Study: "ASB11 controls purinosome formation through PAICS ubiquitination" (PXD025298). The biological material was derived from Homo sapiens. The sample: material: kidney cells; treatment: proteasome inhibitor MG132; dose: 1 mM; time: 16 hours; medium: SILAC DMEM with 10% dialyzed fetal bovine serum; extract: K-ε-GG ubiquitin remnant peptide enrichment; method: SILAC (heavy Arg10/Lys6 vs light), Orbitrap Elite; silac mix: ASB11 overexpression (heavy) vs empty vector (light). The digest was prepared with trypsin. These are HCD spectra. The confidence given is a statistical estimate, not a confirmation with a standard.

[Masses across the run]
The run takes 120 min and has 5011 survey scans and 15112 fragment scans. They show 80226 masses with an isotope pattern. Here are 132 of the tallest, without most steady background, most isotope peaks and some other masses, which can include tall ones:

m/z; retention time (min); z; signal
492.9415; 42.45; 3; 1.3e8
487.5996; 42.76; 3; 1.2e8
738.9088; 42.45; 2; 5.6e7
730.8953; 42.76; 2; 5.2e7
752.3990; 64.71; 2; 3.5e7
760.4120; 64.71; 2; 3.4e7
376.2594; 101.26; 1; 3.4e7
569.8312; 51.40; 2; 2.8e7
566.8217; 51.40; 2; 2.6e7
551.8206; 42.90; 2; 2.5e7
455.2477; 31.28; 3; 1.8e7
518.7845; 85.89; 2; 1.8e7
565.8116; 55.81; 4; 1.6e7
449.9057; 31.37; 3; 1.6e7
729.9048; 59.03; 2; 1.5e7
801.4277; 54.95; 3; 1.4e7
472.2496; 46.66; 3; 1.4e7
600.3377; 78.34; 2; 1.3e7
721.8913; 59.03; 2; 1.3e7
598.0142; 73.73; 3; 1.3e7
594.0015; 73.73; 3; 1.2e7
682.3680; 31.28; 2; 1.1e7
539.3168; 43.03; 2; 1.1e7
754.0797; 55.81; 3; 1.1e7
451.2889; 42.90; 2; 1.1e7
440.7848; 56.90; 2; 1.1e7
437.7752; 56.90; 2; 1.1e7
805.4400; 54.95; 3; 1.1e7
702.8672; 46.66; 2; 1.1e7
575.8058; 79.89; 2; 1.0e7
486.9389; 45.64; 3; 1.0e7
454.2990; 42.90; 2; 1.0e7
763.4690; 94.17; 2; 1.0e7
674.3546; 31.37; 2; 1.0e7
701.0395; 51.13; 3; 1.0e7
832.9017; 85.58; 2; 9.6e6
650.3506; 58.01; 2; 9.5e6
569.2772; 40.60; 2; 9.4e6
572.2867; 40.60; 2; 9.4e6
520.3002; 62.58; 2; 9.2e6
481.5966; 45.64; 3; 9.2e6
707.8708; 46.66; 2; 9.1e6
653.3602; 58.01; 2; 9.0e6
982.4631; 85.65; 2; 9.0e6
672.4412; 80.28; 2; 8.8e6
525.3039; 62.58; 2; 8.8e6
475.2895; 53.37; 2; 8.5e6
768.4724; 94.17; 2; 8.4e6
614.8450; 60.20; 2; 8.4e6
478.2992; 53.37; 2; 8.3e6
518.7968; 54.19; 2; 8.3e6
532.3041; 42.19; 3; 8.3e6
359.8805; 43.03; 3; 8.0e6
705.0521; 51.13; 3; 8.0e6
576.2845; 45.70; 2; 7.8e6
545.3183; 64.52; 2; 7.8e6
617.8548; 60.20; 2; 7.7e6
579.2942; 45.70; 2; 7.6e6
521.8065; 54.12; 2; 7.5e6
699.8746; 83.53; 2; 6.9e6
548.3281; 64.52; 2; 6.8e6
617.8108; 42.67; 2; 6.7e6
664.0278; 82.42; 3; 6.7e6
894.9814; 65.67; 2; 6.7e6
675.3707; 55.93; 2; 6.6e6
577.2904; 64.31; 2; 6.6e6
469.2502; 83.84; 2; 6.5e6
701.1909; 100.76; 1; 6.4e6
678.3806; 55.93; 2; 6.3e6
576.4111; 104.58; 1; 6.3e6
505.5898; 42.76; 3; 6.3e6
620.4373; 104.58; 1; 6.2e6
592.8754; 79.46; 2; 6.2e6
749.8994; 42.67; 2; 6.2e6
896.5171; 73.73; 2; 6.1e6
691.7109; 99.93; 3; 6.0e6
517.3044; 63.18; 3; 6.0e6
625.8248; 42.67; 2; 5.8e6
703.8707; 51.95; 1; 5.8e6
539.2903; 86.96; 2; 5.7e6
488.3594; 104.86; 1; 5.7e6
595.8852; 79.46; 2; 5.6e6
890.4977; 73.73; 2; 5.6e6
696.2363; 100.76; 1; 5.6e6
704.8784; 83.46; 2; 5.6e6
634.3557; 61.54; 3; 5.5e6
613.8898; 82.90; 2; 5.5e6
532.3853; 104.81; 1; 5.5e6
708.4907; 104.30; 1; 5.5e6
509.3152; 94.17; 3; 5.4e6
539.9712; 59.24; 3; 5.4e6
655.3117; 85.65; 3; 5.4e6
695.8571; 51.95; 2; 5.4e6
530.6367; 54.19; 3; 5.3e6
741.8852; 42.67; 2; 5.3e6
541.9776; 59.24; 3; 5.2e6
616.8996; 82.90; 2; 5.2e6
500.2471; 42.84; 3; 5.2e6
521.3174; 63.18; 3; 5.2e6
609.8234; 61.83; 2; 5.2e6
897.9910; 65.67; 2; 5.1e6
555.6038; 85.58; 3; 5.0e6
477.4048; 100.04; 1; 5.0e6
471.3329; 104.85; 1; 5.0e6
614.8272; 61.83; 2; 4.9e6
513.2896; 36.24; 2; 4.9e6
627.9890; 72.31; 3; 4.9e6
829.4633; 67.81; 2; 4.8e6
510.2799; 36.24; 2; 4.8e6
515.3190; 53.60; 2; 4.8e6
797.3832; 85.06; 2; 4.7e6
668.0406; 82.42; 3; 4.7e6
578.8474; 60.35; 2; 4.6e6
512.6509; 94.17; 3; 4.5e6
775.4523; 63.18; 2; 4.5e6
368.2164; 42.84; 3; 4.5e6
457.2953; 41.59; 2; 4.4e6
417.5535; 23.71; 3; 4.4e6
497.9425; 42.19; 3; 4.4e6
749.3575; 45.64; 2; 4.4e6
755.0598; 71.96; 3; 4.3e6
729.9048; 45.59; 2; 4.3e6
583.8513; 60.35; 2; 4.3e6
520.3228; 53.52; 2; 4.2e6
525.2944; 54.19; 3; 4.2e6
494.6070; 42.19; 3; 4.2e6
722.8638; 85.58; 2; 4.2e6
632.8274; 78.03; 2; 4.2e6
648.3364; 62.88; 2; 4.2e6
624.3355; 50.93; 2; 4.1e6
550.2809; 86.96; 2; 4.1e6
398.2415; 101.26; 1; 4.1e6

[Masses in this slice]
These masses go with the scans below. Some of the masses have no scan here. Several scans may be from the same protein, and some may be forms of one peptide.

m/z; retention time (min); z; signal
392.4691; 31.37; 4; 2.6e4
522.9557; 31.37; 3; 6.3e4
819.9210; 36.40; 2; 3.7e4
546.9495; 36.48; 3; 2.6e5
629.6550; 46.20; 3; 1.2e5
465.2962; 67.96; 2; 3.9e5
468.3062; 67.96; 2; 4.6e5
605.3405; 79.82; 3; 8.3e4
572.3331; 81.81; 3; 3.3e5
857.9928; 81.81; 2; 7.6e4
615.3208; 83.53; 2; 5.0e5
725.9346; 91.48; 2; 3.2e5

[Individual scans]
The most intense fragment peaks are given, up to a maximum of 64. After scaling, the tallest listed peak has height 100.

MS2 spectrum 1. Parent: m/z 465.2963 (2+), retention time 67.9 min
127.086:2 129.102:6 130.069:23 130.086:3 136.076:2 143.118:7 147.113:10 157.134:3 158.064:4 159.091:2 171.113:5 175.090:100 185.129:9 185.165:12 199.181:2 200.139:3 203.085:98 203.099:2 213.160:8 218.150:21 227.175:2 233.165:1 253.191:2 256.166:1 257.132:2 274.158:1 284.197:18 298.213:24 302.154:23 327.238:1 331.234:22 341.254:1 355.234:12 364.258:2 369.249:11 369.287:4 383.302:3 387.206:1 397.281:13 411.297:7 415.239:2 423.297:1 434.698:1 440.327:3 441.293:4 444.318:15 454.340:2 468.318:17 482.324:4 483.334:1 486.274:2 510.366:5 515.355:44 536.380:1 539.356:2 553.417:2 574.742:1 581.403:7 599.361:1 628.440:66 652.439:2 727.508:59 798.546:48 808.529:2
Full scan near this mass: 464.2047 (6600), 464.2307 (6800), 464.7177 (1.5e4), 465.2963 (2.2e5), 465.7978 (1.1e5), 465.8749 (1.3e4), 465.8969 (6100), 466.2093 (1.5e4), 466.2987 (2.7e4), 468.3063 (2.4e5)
Best match: MAVLALLAK
Est. probability: 0.99
Annotation: 147.113: y1+ +K | 218.150: y2+ +A | 331.234: y3+ +L | 444.318: y4+ +L | 515.355: y5+ +A | 628.440: y6+ +L | 727.508: y7+ +V | 364.258: y7++ | 798.546: y8+ +A | 203.085: b2+ +MA | 302.154: b3+ +V | 415.239: b4+ +L | 486.274: b5+ +A | 599.361: b6+ +L | 129.102: y1-H2O+ | 130.086: y1-NH3+ | 200.139: y2-H2O+ | 175.090: a2+ | 274.158: a3+ | 143.118: int(AV-CO) | 157.134: int(LA-CO) | 171.113: int(AV) | 185.129: int(LA) | 185.165: int(VL-CO) | 199.181: int(LL-CO) | 213.160: int(VL) | 227.175: int(LL) | 284.197: int(AVL) | 298.213: int(LAL) | 355.234: int(AVLA) | 369.249: int(ALLA) | 397.281: int(VLAL) | 411.297: int(LALL)

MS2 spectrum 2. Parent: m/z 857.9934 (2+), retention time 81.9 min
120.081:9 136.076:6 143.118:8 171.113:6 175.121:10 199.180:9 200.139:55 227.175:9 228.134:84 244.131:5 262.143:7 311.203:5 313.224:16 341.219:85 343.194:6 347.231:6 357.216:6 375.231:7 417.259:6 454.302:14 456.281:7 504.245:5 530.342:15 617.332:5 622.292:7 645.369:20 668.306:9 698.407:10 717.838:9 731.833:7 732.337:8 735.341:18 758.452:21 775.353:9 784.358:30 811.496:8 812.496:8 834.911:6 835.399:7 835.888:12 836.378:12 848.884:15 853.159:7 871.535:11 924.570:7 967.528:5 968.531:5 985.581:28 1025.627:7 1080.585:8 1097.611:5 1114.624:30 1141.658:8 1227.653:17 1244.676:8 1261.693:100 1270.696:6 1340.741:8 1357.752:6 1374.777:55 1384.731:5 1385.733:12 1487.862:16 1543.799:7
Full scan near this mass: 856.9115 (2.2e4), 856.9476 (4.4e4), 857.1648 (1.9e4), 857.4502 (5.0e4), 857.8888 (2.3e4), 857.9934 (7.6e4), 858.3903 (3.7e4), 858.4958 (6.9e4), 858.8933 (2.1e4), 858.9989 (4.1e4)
Best match: NLLIFENLIDLK[GG]R
Est. probability: 0.99
Annotation: 175.121: y1+ +R | 417.259: y2+ +K[GG] | 530.342: y3+ +L | 645.369: y4+ +D | 758.452: y5+ +I | 871.535: y6+ +L | 985.581: y7+ +N | 1114.624: y8+ +E | 1261.693: y9+ +F | 1374.777: y10+ +I | 1487.862: y11+ +L | 228.134: b2+ +NL | 341.219: b3+ +L | 454.302: b4+ +I | 1244.676: y9-NH3+ | 1357.752: y10-NH3+ | 200.139: a2+ | 313.224: a3+ | 199.180: int(LL-CO) | 227.175: int(LL) | 504.245: int(IFEN) | 120.081: immonium F

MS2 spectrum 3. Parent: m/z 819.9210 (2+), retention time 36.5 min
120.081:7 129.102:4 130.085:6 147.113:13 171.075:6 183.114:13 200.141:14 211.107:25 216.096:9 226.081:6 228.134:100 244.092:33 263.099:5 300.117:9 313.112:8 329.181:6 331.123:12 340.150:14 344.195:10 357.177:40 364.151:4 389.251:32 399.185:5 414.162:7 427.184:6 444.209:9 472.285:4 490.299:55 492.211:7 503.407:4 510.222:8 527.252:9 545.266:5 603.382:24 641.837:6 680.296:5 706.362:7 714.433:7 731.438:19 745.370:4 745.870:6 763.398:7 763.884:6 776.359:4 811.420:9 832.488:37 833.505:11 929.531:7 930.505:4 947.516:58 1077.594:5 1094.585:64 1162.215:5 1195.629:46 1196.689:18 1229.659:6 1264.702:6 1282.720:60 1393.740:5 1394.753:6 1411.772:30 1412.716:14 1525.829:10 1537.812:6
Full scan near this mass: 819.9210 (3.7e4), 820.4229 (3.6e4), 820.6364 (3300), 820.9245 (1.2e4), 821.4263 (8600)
Best match: LNESTFDTQITK[GG]K
Est. probability: 0.99
Annotation: 147.113: y1+ +K | 389.251: y2+ +K[GG] | 490.299: y3+ +T | 603.382: y4+ +I | 731.438: y5+ +Q | 832.488: y6+ +T | 947.516: y7+ +D | 1094.585: y8+ +F | 1195.629: y9+ +T | 641.837: y10++ +S | 706.362: y11++ +E | 228.134: b2+ +LN | 357.177: b3+ +E | 444.209: b4+ +S | 129.102: y1-H2O+ | 130.085: y1-NH3+ | 472.285: y3-H2O+ | 211.107: b2-NH3+ | 340.150: b3-NH3+ | 427.184: b4-NH3+ | 527.252: b5-H2O+ | 200.141: a2+ | 329.181: a3+ | 216.096: int(NE-CO) | 226.081: int(NE-H2O) | 244.092: int(NE) | 263.099: int(FD) | 313.112: int(NES-H2O) | 331.123: int(NES) | 344.195: int(TK[GG]) | 364.151: int(TFD) | 492.211: int(FDTQ) | 120.081: immonium F | 833.505: y6+ isotope

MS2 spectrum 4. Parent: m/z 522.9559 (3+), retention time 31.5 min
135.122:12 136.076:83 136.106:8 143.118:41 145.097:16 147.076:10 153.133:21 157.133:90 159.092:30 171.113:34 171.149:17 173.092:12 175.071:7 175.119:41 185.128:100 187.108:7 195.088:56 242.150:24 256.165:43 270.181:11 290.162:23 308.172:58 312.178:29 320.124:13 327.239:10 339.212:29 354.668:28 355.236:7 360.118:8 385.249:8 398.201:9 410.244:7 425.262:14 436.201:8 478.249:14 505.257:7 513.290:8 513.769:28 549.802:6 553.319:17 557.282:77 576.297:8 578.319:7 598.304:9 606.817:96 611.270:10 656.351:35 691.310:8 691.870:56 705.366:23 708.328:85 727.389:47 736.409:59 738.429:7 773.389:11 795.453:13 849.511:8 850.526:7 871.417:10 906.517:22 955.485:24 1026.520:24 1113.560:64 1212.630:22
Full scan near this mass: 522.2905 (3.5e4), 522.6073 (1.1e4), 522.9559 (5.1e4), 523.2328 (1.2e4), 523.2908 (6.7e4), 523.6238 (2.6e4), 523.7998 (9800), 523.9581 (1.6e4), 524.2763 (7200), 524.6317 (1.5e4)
Best match: LAAVVSAC[Carbamidomethyl]K[GG]QLHR
Est. probability: 0.99
Annotation: 175.119: y1+ +R | 312.178: y2+ +H | 425.262: y3+ +L | 553.319: y4+ +Q | 795.453: y5+ +K[GG] | 955.485: y6+ +C[Carbamidomethyl] | 478.249: y6++ | 1026.520: y7+ +A | 513.769: y7++ | 1113.560: y8+ +S | 557.282: y8++ | 1212.630: y9+ +V | 606.817: y9++ | 656.351: y10++ +V | 691.870: y11++ +A | 727.389: y12++ +A | 185.128: b2+ +LA | 256.165: b3+ +A | 355.236: b4+ +V | 505.257: y7-NH3++ | 598.304: y9-NH3++ | 157.133: a2+ | 327.239: a4+ | 143.118: int(AV-CO) | 171.113: int(AV) | 187.108: int(VS) | 242.150: int(QL) | 270.181: int(AVV)

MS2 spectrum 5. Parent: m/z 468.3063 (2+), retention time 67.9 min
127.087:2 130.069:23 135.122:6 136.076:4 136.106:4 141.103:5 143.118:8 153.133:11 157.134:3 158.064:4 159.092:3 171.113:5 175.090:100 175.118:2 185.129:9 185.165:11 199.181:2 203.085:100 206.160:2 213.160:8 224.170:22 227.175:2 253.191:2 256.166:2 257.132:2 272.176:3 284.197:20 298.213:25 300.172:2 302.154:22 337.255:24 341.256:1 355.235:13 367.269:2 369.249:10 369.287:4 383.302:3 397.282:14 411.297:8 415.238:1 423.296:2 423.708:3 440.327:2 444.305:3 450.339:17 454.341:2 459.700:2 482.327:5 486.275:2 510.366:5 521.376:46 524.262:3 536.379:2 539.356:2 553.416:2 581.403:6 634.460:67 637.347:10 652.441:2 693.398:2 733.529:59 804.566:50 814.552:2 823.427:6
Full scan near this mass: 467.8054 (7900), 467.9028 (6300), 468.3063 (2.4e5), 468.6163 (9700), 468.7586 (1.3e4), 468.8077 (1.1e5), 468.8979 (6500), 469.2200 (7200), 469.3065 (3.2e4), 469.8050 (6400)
Against scan 1, this peptide measures about 6.02 Da heavier. The peaks in common include scan 1's b2+, b3+, b4+ and b5+. Moved by the same mass: scan 1's y1+ to 153.133, y2+ to 224.170, y3+ to 337.255, y4+ to 450.339, y5+ to 521.376.
Best match: MAVLALLAK[Label:13C(6)]
Est. probability: 0.99
Annotation: 153.133: y1+ +K[Label:13C(6)] | 224.170: y2+ +A | 337.255: y3+ +L | 450.339: y4+ +L | 521.376: y5+ +A | 634.460: y6+ +L | 733.529: y7+ +V | 367.269: y7++ | 804.566: y8+ +A | 203.085: b2+ +MA | 302.154: b3+ +V | 415.238: b4+ +L | 486.275: b5+ +A | 135.122: y1-H2O+ | 136.106: y1-NH3+ | 206.160: y2-H2O+ | 175.090: a2+ | 143.118: int(AV-CO) | 157.134: int(LA-CO) | 171.113: int(AV) | 185.129: int(LA) | 185.165: int(VL-CO) | 199.181: int(LL-CO) | 213.160: int(VL) | 227.175: int(LL) | 284.197: int(AVL) | 298.213: int(LAL) | 355.235: int(AVLA) | 369.249: int(ALLA) | 397.282: int(VLAL) | 411.297: int(LALL)

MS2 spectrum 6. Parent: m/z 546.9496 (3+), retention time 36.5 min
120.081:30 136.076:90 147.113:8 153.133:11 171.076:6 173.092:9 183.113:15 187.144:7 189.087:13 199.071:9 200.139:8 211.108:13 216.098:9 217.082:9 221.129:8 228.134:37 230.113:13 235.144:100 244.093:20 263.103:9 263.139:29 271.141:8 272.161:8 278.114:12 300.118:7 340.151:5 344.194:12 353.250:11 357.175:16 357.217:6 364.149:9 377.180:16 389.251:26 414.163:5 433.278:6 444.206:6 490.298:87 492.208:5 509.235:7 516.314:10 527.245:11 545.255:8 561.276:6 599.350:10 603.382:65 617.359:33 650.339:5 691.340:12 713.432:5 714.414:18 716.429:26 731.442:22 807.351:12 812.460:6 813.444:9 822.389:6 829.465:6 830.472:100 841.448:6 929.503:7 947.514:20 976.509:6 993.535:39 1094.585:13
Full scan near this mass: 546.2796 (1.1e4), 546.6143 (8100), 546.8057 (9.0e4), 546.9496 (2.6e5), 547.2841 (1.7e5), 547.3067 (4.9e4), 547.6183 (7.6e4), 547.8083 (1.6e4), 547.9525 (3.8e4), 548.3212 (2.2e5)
The same neutral mass as scan 3, in a different charge state and at about the same time. Recurring here: scan 3's b4+, y1+, y2+, y3+, y4+, y5+, y7+ and y8+.
Best match: LNESTFDTQITK[GG]K
Est. probability: 0.95
Annotation: 147.113: y1+ +K | 389.251: y2+ +K[GG] | 490.298: y3+ +T | 603.382: y4+ +I | 731.442: y5+ +Q | 947.514: y7+ +DT | 1094.585: y8+ +F | 228.134: b2+ +LN | 357.175: b3+ +E | 444.206: b4+ +S | 545.255: b5+ +T | 807.351: b7+ +FD | 713.432: y5-H2O+ | 714.414: y5-NH3+ | 357.217: y5-H2O++ | 929.503: y7-H2O+ | 211.108: b2-NH3+ | 340.151: b3-NH3+ | 527.245: b5-H2O+ | 200.139: a2+ | 364.149: int(TFD) | 492.208: int(FDTQ) | 120.081: immonium F

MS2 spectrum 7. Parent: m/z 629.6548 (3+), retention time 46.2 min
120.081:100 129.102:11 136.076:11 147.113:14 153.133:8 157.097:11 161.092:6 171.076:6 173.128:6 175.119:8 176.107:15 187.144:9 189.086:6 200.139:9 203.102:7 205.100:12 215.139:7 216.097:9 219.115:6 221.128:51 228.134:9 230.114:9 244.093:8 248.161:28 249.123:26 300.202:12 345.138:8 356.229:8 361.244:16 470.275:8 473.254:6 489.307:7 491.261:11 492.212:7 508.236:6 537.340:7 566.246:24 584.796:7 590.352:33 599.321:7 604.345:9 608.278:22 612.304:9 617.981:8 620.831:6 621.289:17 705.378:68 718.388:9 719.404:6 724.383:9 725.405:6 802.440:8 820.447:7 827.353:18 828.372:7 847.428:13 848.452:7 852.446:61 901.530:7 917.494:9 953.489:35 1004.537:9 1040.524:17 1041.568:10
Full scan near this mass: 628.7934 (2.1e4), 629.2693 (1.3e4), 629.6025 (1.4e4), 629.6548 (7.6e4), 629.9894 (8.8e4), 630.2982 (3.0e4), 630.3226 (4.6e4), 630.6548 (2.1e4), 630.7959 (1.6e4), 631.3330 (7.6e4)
Best match: FTK[GG]LNESTFDTQITK
Est. probability: 0.99
Annotation: 147.113: y1+ +K | 248.161: y2+ +T | 361.244: y3+ +I | 489.307: y4+ +Q | 590.352: y5+ +T | 705.378: y6+ +D | 852.446: y7+ +F | 953.489: y8+ +T | 1040.524: y9+ +S | 249.123: b2+ +FT | 491.261: b3+ +K[GG] | 604.345: b4+ +L | 718.388: b5+ +N | 847.428: b6+ +E | 129.102: y1-H2O+ | 473.254: b3-H2O+ | 221.128: a2+ | 161.092: int(ST-CO) | 171.076: int(ST-H2O) | 187.144: int(IT-CO) | 189.086: int(ST) | 200.139: int(LN-CO) | 215.139: int(IT) | 216.097: int(NE-CO) | 228.134: int(LN) | 230.114: int(TQ) | 244.093: int(NE) | 345.138: int(DTQ) | 356.229: int(K[GG]L) | 470.275: int(K[GG]LN) | 492.212: int(FDTQ) | 599.321: int(K[GG]LNE) | 120.081: immonium F

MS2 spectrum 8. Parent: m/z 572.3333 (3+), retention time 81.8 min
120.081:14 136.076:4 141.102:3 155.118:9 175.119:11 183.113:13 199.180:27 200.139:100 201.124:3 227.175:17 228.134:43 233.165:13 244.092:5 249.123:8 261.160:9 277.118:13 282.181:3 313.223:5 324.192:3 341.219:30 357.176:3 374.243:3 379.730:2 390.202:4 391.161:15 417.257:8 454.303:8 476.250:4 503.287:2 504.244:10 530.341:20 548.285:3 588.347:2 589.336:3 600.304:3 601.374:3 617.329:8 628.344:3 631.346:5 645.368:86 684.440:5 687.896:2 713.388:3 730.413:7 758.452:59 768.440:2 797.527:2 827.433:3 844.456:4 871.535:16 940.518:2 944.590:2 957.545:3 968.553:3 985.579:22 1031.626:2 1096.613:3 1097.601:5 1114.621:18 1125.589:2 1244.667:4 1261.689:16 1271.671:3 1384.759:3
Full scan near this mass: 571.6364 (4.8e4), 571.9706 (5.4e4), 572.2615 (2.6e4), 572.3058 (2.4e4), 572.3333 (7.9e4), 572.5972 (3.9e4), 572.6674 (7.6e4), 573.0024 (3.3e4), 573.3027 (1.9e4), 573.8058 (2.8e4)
Same neutral mass as scan 2, in a different charge state and at about the same time. Recurring here: scan 2's y2+, y3+, y4+, y5+, y6+, y7+, y8+ and y9+.
Best match: NLLIFENLIDLK[GG]R
Est. probability: 0.99
Annotation: 175.119: y1+ +R | 417.257: y2+ +K[GG] | 530.341: y3+ +L | 645.368: y4+ +D | 758.452: y5+ +I | 379.730: y5++ | 871.535: y6+ +L | 985.579: y7+ +N | 1114.621: y8+ +E | 1261.689: y9+ +F | 631.346: y9++ | 687.896: y10++ +I | 228.134: b2+ +NL | 341.219: b3+ +L | 454.303: b4+ +I | 601.374: b5+ +F | 730.413: b6+ +E | 844.456: b7+ +N | 957.545: b8+ +L | 628.344: y4-NH3+ | 968.553: y7-NH3+ | 1096.613: y8-H2O+ | 1097.601: y8-NH3+ | 1244.667: y9-NH3+ | 324.192: b3-NH3+ | 713.388: b6-NH3+ | 827.433: b7-NH3+ | 940.518: b8-NH3+ | 200.139: a2+ | 313.223: a3+ | 199.180: int(LL-CO) | 227.175: int(LL) | 233.165: int(IF-CO) | 244.092: int(EN) | 249.123: int(FE-CO) | 261.160: int(IF) | 277.118: int(FE) | 357.176: int(ENL) | 374.243: int(LIF) | 390.202: int(IFE) | 391.161: int(FEN) | 503.287: int(LIFE) | 504.244: int(IFEN) | 120.081: immonium F

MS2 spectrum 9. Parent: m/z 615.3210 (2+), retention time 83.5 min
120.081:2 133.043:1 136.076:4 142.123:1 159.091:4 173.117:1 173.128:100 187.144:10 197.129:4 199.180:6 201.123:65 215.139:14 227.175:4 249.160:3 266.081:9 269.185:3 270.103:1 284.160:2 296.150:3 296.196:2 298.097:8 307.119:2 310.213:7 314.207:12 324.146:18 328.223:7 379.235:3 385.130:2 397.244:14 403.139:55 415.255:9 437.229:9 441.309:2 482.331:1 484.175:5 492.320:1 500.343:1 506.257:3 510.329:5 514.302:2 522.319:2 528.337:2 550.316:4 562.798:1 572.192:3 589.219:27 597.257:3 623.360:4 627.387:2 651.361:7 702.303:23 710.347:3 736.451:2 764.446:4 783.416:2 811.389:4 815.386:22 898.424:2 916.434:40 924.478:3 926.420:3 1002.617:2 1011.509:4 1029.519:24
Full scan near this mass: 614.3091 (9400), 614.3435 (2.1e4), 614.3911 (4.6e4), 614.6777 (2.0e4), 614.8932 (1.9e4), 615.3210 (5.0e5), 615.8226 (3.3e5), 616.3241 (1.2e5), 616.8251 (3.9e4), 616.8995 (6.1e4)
Best match: SLLTLLWHC[Carbamidomethyl]S
Est. probability: 0.99
Annotation: 266.081: y2+ +C[Carbamidomethyl]S | 403.139: y3+ +H | 589.219: y4+ +W | 702.303: y5+ +L | 815.386: y6+ +L | 916.434: y7+ +T | 1029.519: y8+ +L | 201.123: b2+ +SL | 314.207: b3+ +L | 415.255: b4+ +T | 528.337: b5+ +L | 562.798: b9++ | 385.130: y3-H2O+ | 898.424: y7-H2O+ | 1011.509: y8-H2O+ | 506.257: y8-H2O++ | 296.196: b3-H2O+ | 397.244: b4-H2O+ | 510.329: b5-H2O+ | 173.128: a2+ | 500.343: a5+ | 187.144: int(LT-CO) | 197.129: int(LT-H2O) | 199.180: int(LL-CO) | 215.139: int(LT) | 227.175: int(LL) | 270.103: int(HC[Carbamidomethyl]-CO) | 296.150: int(WH-CO) | 298.097: int(HC[Carbamidomethyl]) | 310.213: int(LLT-H2O) | 324.146: int(WH) | 328.223: int(LLT) | 437.229: int(LWH) | 441.309: int(LLTL) | 484.175: int(WHC[Carbamidomethyl]) | 514.302: int(TLLW) | 550.316: int(LLWH) | 597.257: int(LWHC[Carbamidomethyl]) | 133.043: immonium C(cam) | 159.091: immonium W

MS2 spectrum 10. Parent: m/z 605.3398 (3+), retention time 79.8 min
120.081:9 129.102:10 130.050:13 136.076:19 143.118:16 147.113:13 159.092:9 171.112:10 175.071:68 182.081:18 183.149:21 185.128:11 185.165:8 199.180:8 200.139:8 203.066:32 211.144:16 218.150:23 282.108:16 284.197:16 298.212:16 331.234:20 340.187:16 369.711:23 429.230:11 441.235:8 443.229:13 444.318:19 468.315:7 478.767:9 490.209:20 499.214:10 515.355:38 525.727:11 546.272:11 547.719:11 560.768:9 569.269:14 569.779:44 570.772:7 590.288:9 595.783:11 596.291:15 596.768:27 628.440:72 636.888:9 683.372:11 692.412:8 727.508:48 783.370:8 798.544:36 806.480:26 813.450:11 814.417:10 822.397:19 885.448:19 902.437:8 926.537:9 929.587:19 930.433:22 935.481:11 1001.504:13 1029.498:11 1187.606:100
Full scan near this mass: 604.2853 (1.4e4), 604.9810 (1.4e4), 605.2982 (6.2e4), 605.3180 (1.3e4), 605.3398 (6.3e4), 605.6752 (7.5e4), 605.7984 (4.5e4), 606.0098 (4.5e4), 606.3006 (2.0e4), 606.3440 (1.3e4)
Compared with scan 1, this peptide measures about 884.42 Da heavier. The peaks in common include that scan's y1+, y2+, y3+, y4+, y5+, y6+, y7+ and y8+. Shifted by that mass, divided by the ion's charge: scan 1's y7++ to 806.480 (y14++ here).
Best match: DSPLETK[GG]MAVLALLAK
Est. probability: 0.99
Annotation: 147.113: y1+ +K | 218.150: y2+ +A | 331.234: y3+ +L | 444.318: y4+ +L | 515.355: y5+ +A | 628.440: y6+ +L | 727.508: y7+ +V | 798.544: y8+ +A | 929.587: y9+ +M | 636.888: y11++ +TK[GG] | 806.480: y14++ +PLE | 203.066: b2+ +DS | 129.102: y1-H2O+ | 200.139: y2-H2O+ | 692.412: y12-H2O++ | 282.108: b3-H2O+ | 175.071: a2+ | 143.118: int(AV-CO) | 171.112: int(AV) | 183.149: int(PL-CO) | 185.128: int(LA) | 211.144: int(PL) | 284.197: int(AVL) | 298.212: int(LAL) | 340.187: int(PLE) | 441.235: int(PLET) | 546.272: int(TK[GG]MA) | 683.372: int(PLETK[GG]) | 814.417: int(PLETK[GG]M)

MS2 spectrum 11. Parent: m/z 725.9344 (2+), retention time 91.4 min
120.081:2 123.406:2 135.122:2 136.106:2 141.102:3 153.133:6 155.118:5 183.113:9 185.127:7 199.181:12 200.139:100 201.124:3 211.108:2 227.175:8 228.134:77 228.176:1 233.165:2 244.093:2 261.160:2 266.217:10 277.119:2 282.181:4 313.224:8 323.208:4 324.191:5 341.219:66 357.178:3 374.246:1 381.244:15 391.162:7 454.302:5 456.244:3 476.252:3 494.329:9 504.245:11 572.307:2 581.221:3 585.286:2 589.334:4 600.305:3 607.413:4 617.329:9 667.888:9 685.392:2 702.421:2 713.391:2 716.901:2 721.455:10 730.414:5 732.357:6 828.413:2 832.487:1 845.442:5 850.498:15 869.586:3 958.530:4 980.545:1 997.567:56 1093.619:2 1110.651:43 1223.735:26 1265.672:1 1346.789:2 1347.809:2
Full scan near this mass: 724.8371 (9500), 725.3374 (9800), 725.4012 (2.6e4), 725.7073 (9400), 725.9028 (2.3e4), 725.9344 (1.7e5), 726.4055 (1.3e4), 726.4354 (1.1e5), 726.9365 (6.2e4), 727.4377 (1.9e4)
Compared with scan 2, the neutral mass is about 264.12 Da lighter. Recurring here: scan 2's b2+, b3+ and b4+. Shifted by that mass: that scan's y3+ to 266.217 (y2+ here), y4+ to 381.244 (y3+ here), y5+ to 494.329 (y4+ here), y6+ to 607.413 (y5+ here), y7+ to 721.455 (y6+ here).
Best match: NLLIFENLIDLK[Label:13C(6)]
Est. probability: 0.99
Annotation: 153.133: y1+ +K[Label:13C(6)] | 266.217: y2+ +L | 381.244: y3+ +D | 494.329: y4+ +I | 607.413: y5+ +L | 721.455: y6+ +N | 850.498: y7+ +E | 997.567: y8+ +F | 1110.651: y9+ +I | 1223.735: y10+ +L | 228.134: b2+ +NL | 341.219: b3+ +L | 454.302: b4+ +I | 730.414: b6+ +FE | 135.122: y1-H2O+ | 136.106: y1-NH3+ | 832.487: y7-H2O+ | 980.545: y8-NH3+ | 1093.619: y9-NH3+ | 211.108: b2-NH3+ | 323.208: b3-H2O+ | 324.191: b3-NH3+ | 713.391: b6-NH3+ | 200.139: a2+ | 313.224: a3+ | 702.421: a6+ | 199.181: int(LL-CO) | 227.175: int(LL) | 233.165: int(IF-CO) | 244.093: int(EN) | 261.160: int(IF) | 277.119: int(FE) | 357.178: int(ENL) | 374.246: int(LIF) | 391.162: int(FEN) | 456.244: int(NLID) | 504.245: int(IFEN) | 120.081: immonium F | 228.176: int(LL) isotope

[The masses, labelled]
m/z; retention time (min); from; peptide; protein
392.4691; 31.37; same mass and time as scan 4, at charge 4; LAAVVSAC[Carbamidomethyl]K[GG]QLHR; PRKDC
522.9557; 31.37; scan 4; LAAVVSAC[Carbamidomethyl]K[GG]QLHR; PRKDC
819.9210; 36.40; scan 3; LNESTFDTQITK[GG]K; PRKDC
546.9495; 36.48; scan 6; LNESTFDTQITK[GG]K; PRKDC
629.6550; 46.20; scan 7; FTK[GG]LNESTFDTQITK; PRKDC
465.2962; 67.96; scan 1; MAVLALLAK; PRKDC
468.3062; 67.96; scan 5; MAVLALLAK[Label:13C(6)]; PRKDC
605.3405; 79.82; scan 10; DSPLETK[GG]MAVLALLAK; PRKDC
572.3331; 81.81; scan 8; NLLIFENLIDLK[GG]R; PRKDC
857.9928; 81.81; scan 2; NLLIFENLIDLK[GG]R; PRKDC
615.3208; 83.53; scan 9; SLLTLLWHC[Carbamidomethyl]S; PRKDC
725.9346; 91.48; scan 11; NLLIFENLIDLK[Label:13C(6)]; PRKDC

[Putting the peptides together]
- Scans 1, 2, 3, 4, 5, 6, 7, 8, 9, 10 and 11: 8 peptides of DNA-dependent protein kinase catalytic subunit (PRKDC, P78527). These scans cover residues 1448-1460, 1636-1651, 1823-1832, 1855-1870 and 1974-1986 of its 4128 residues.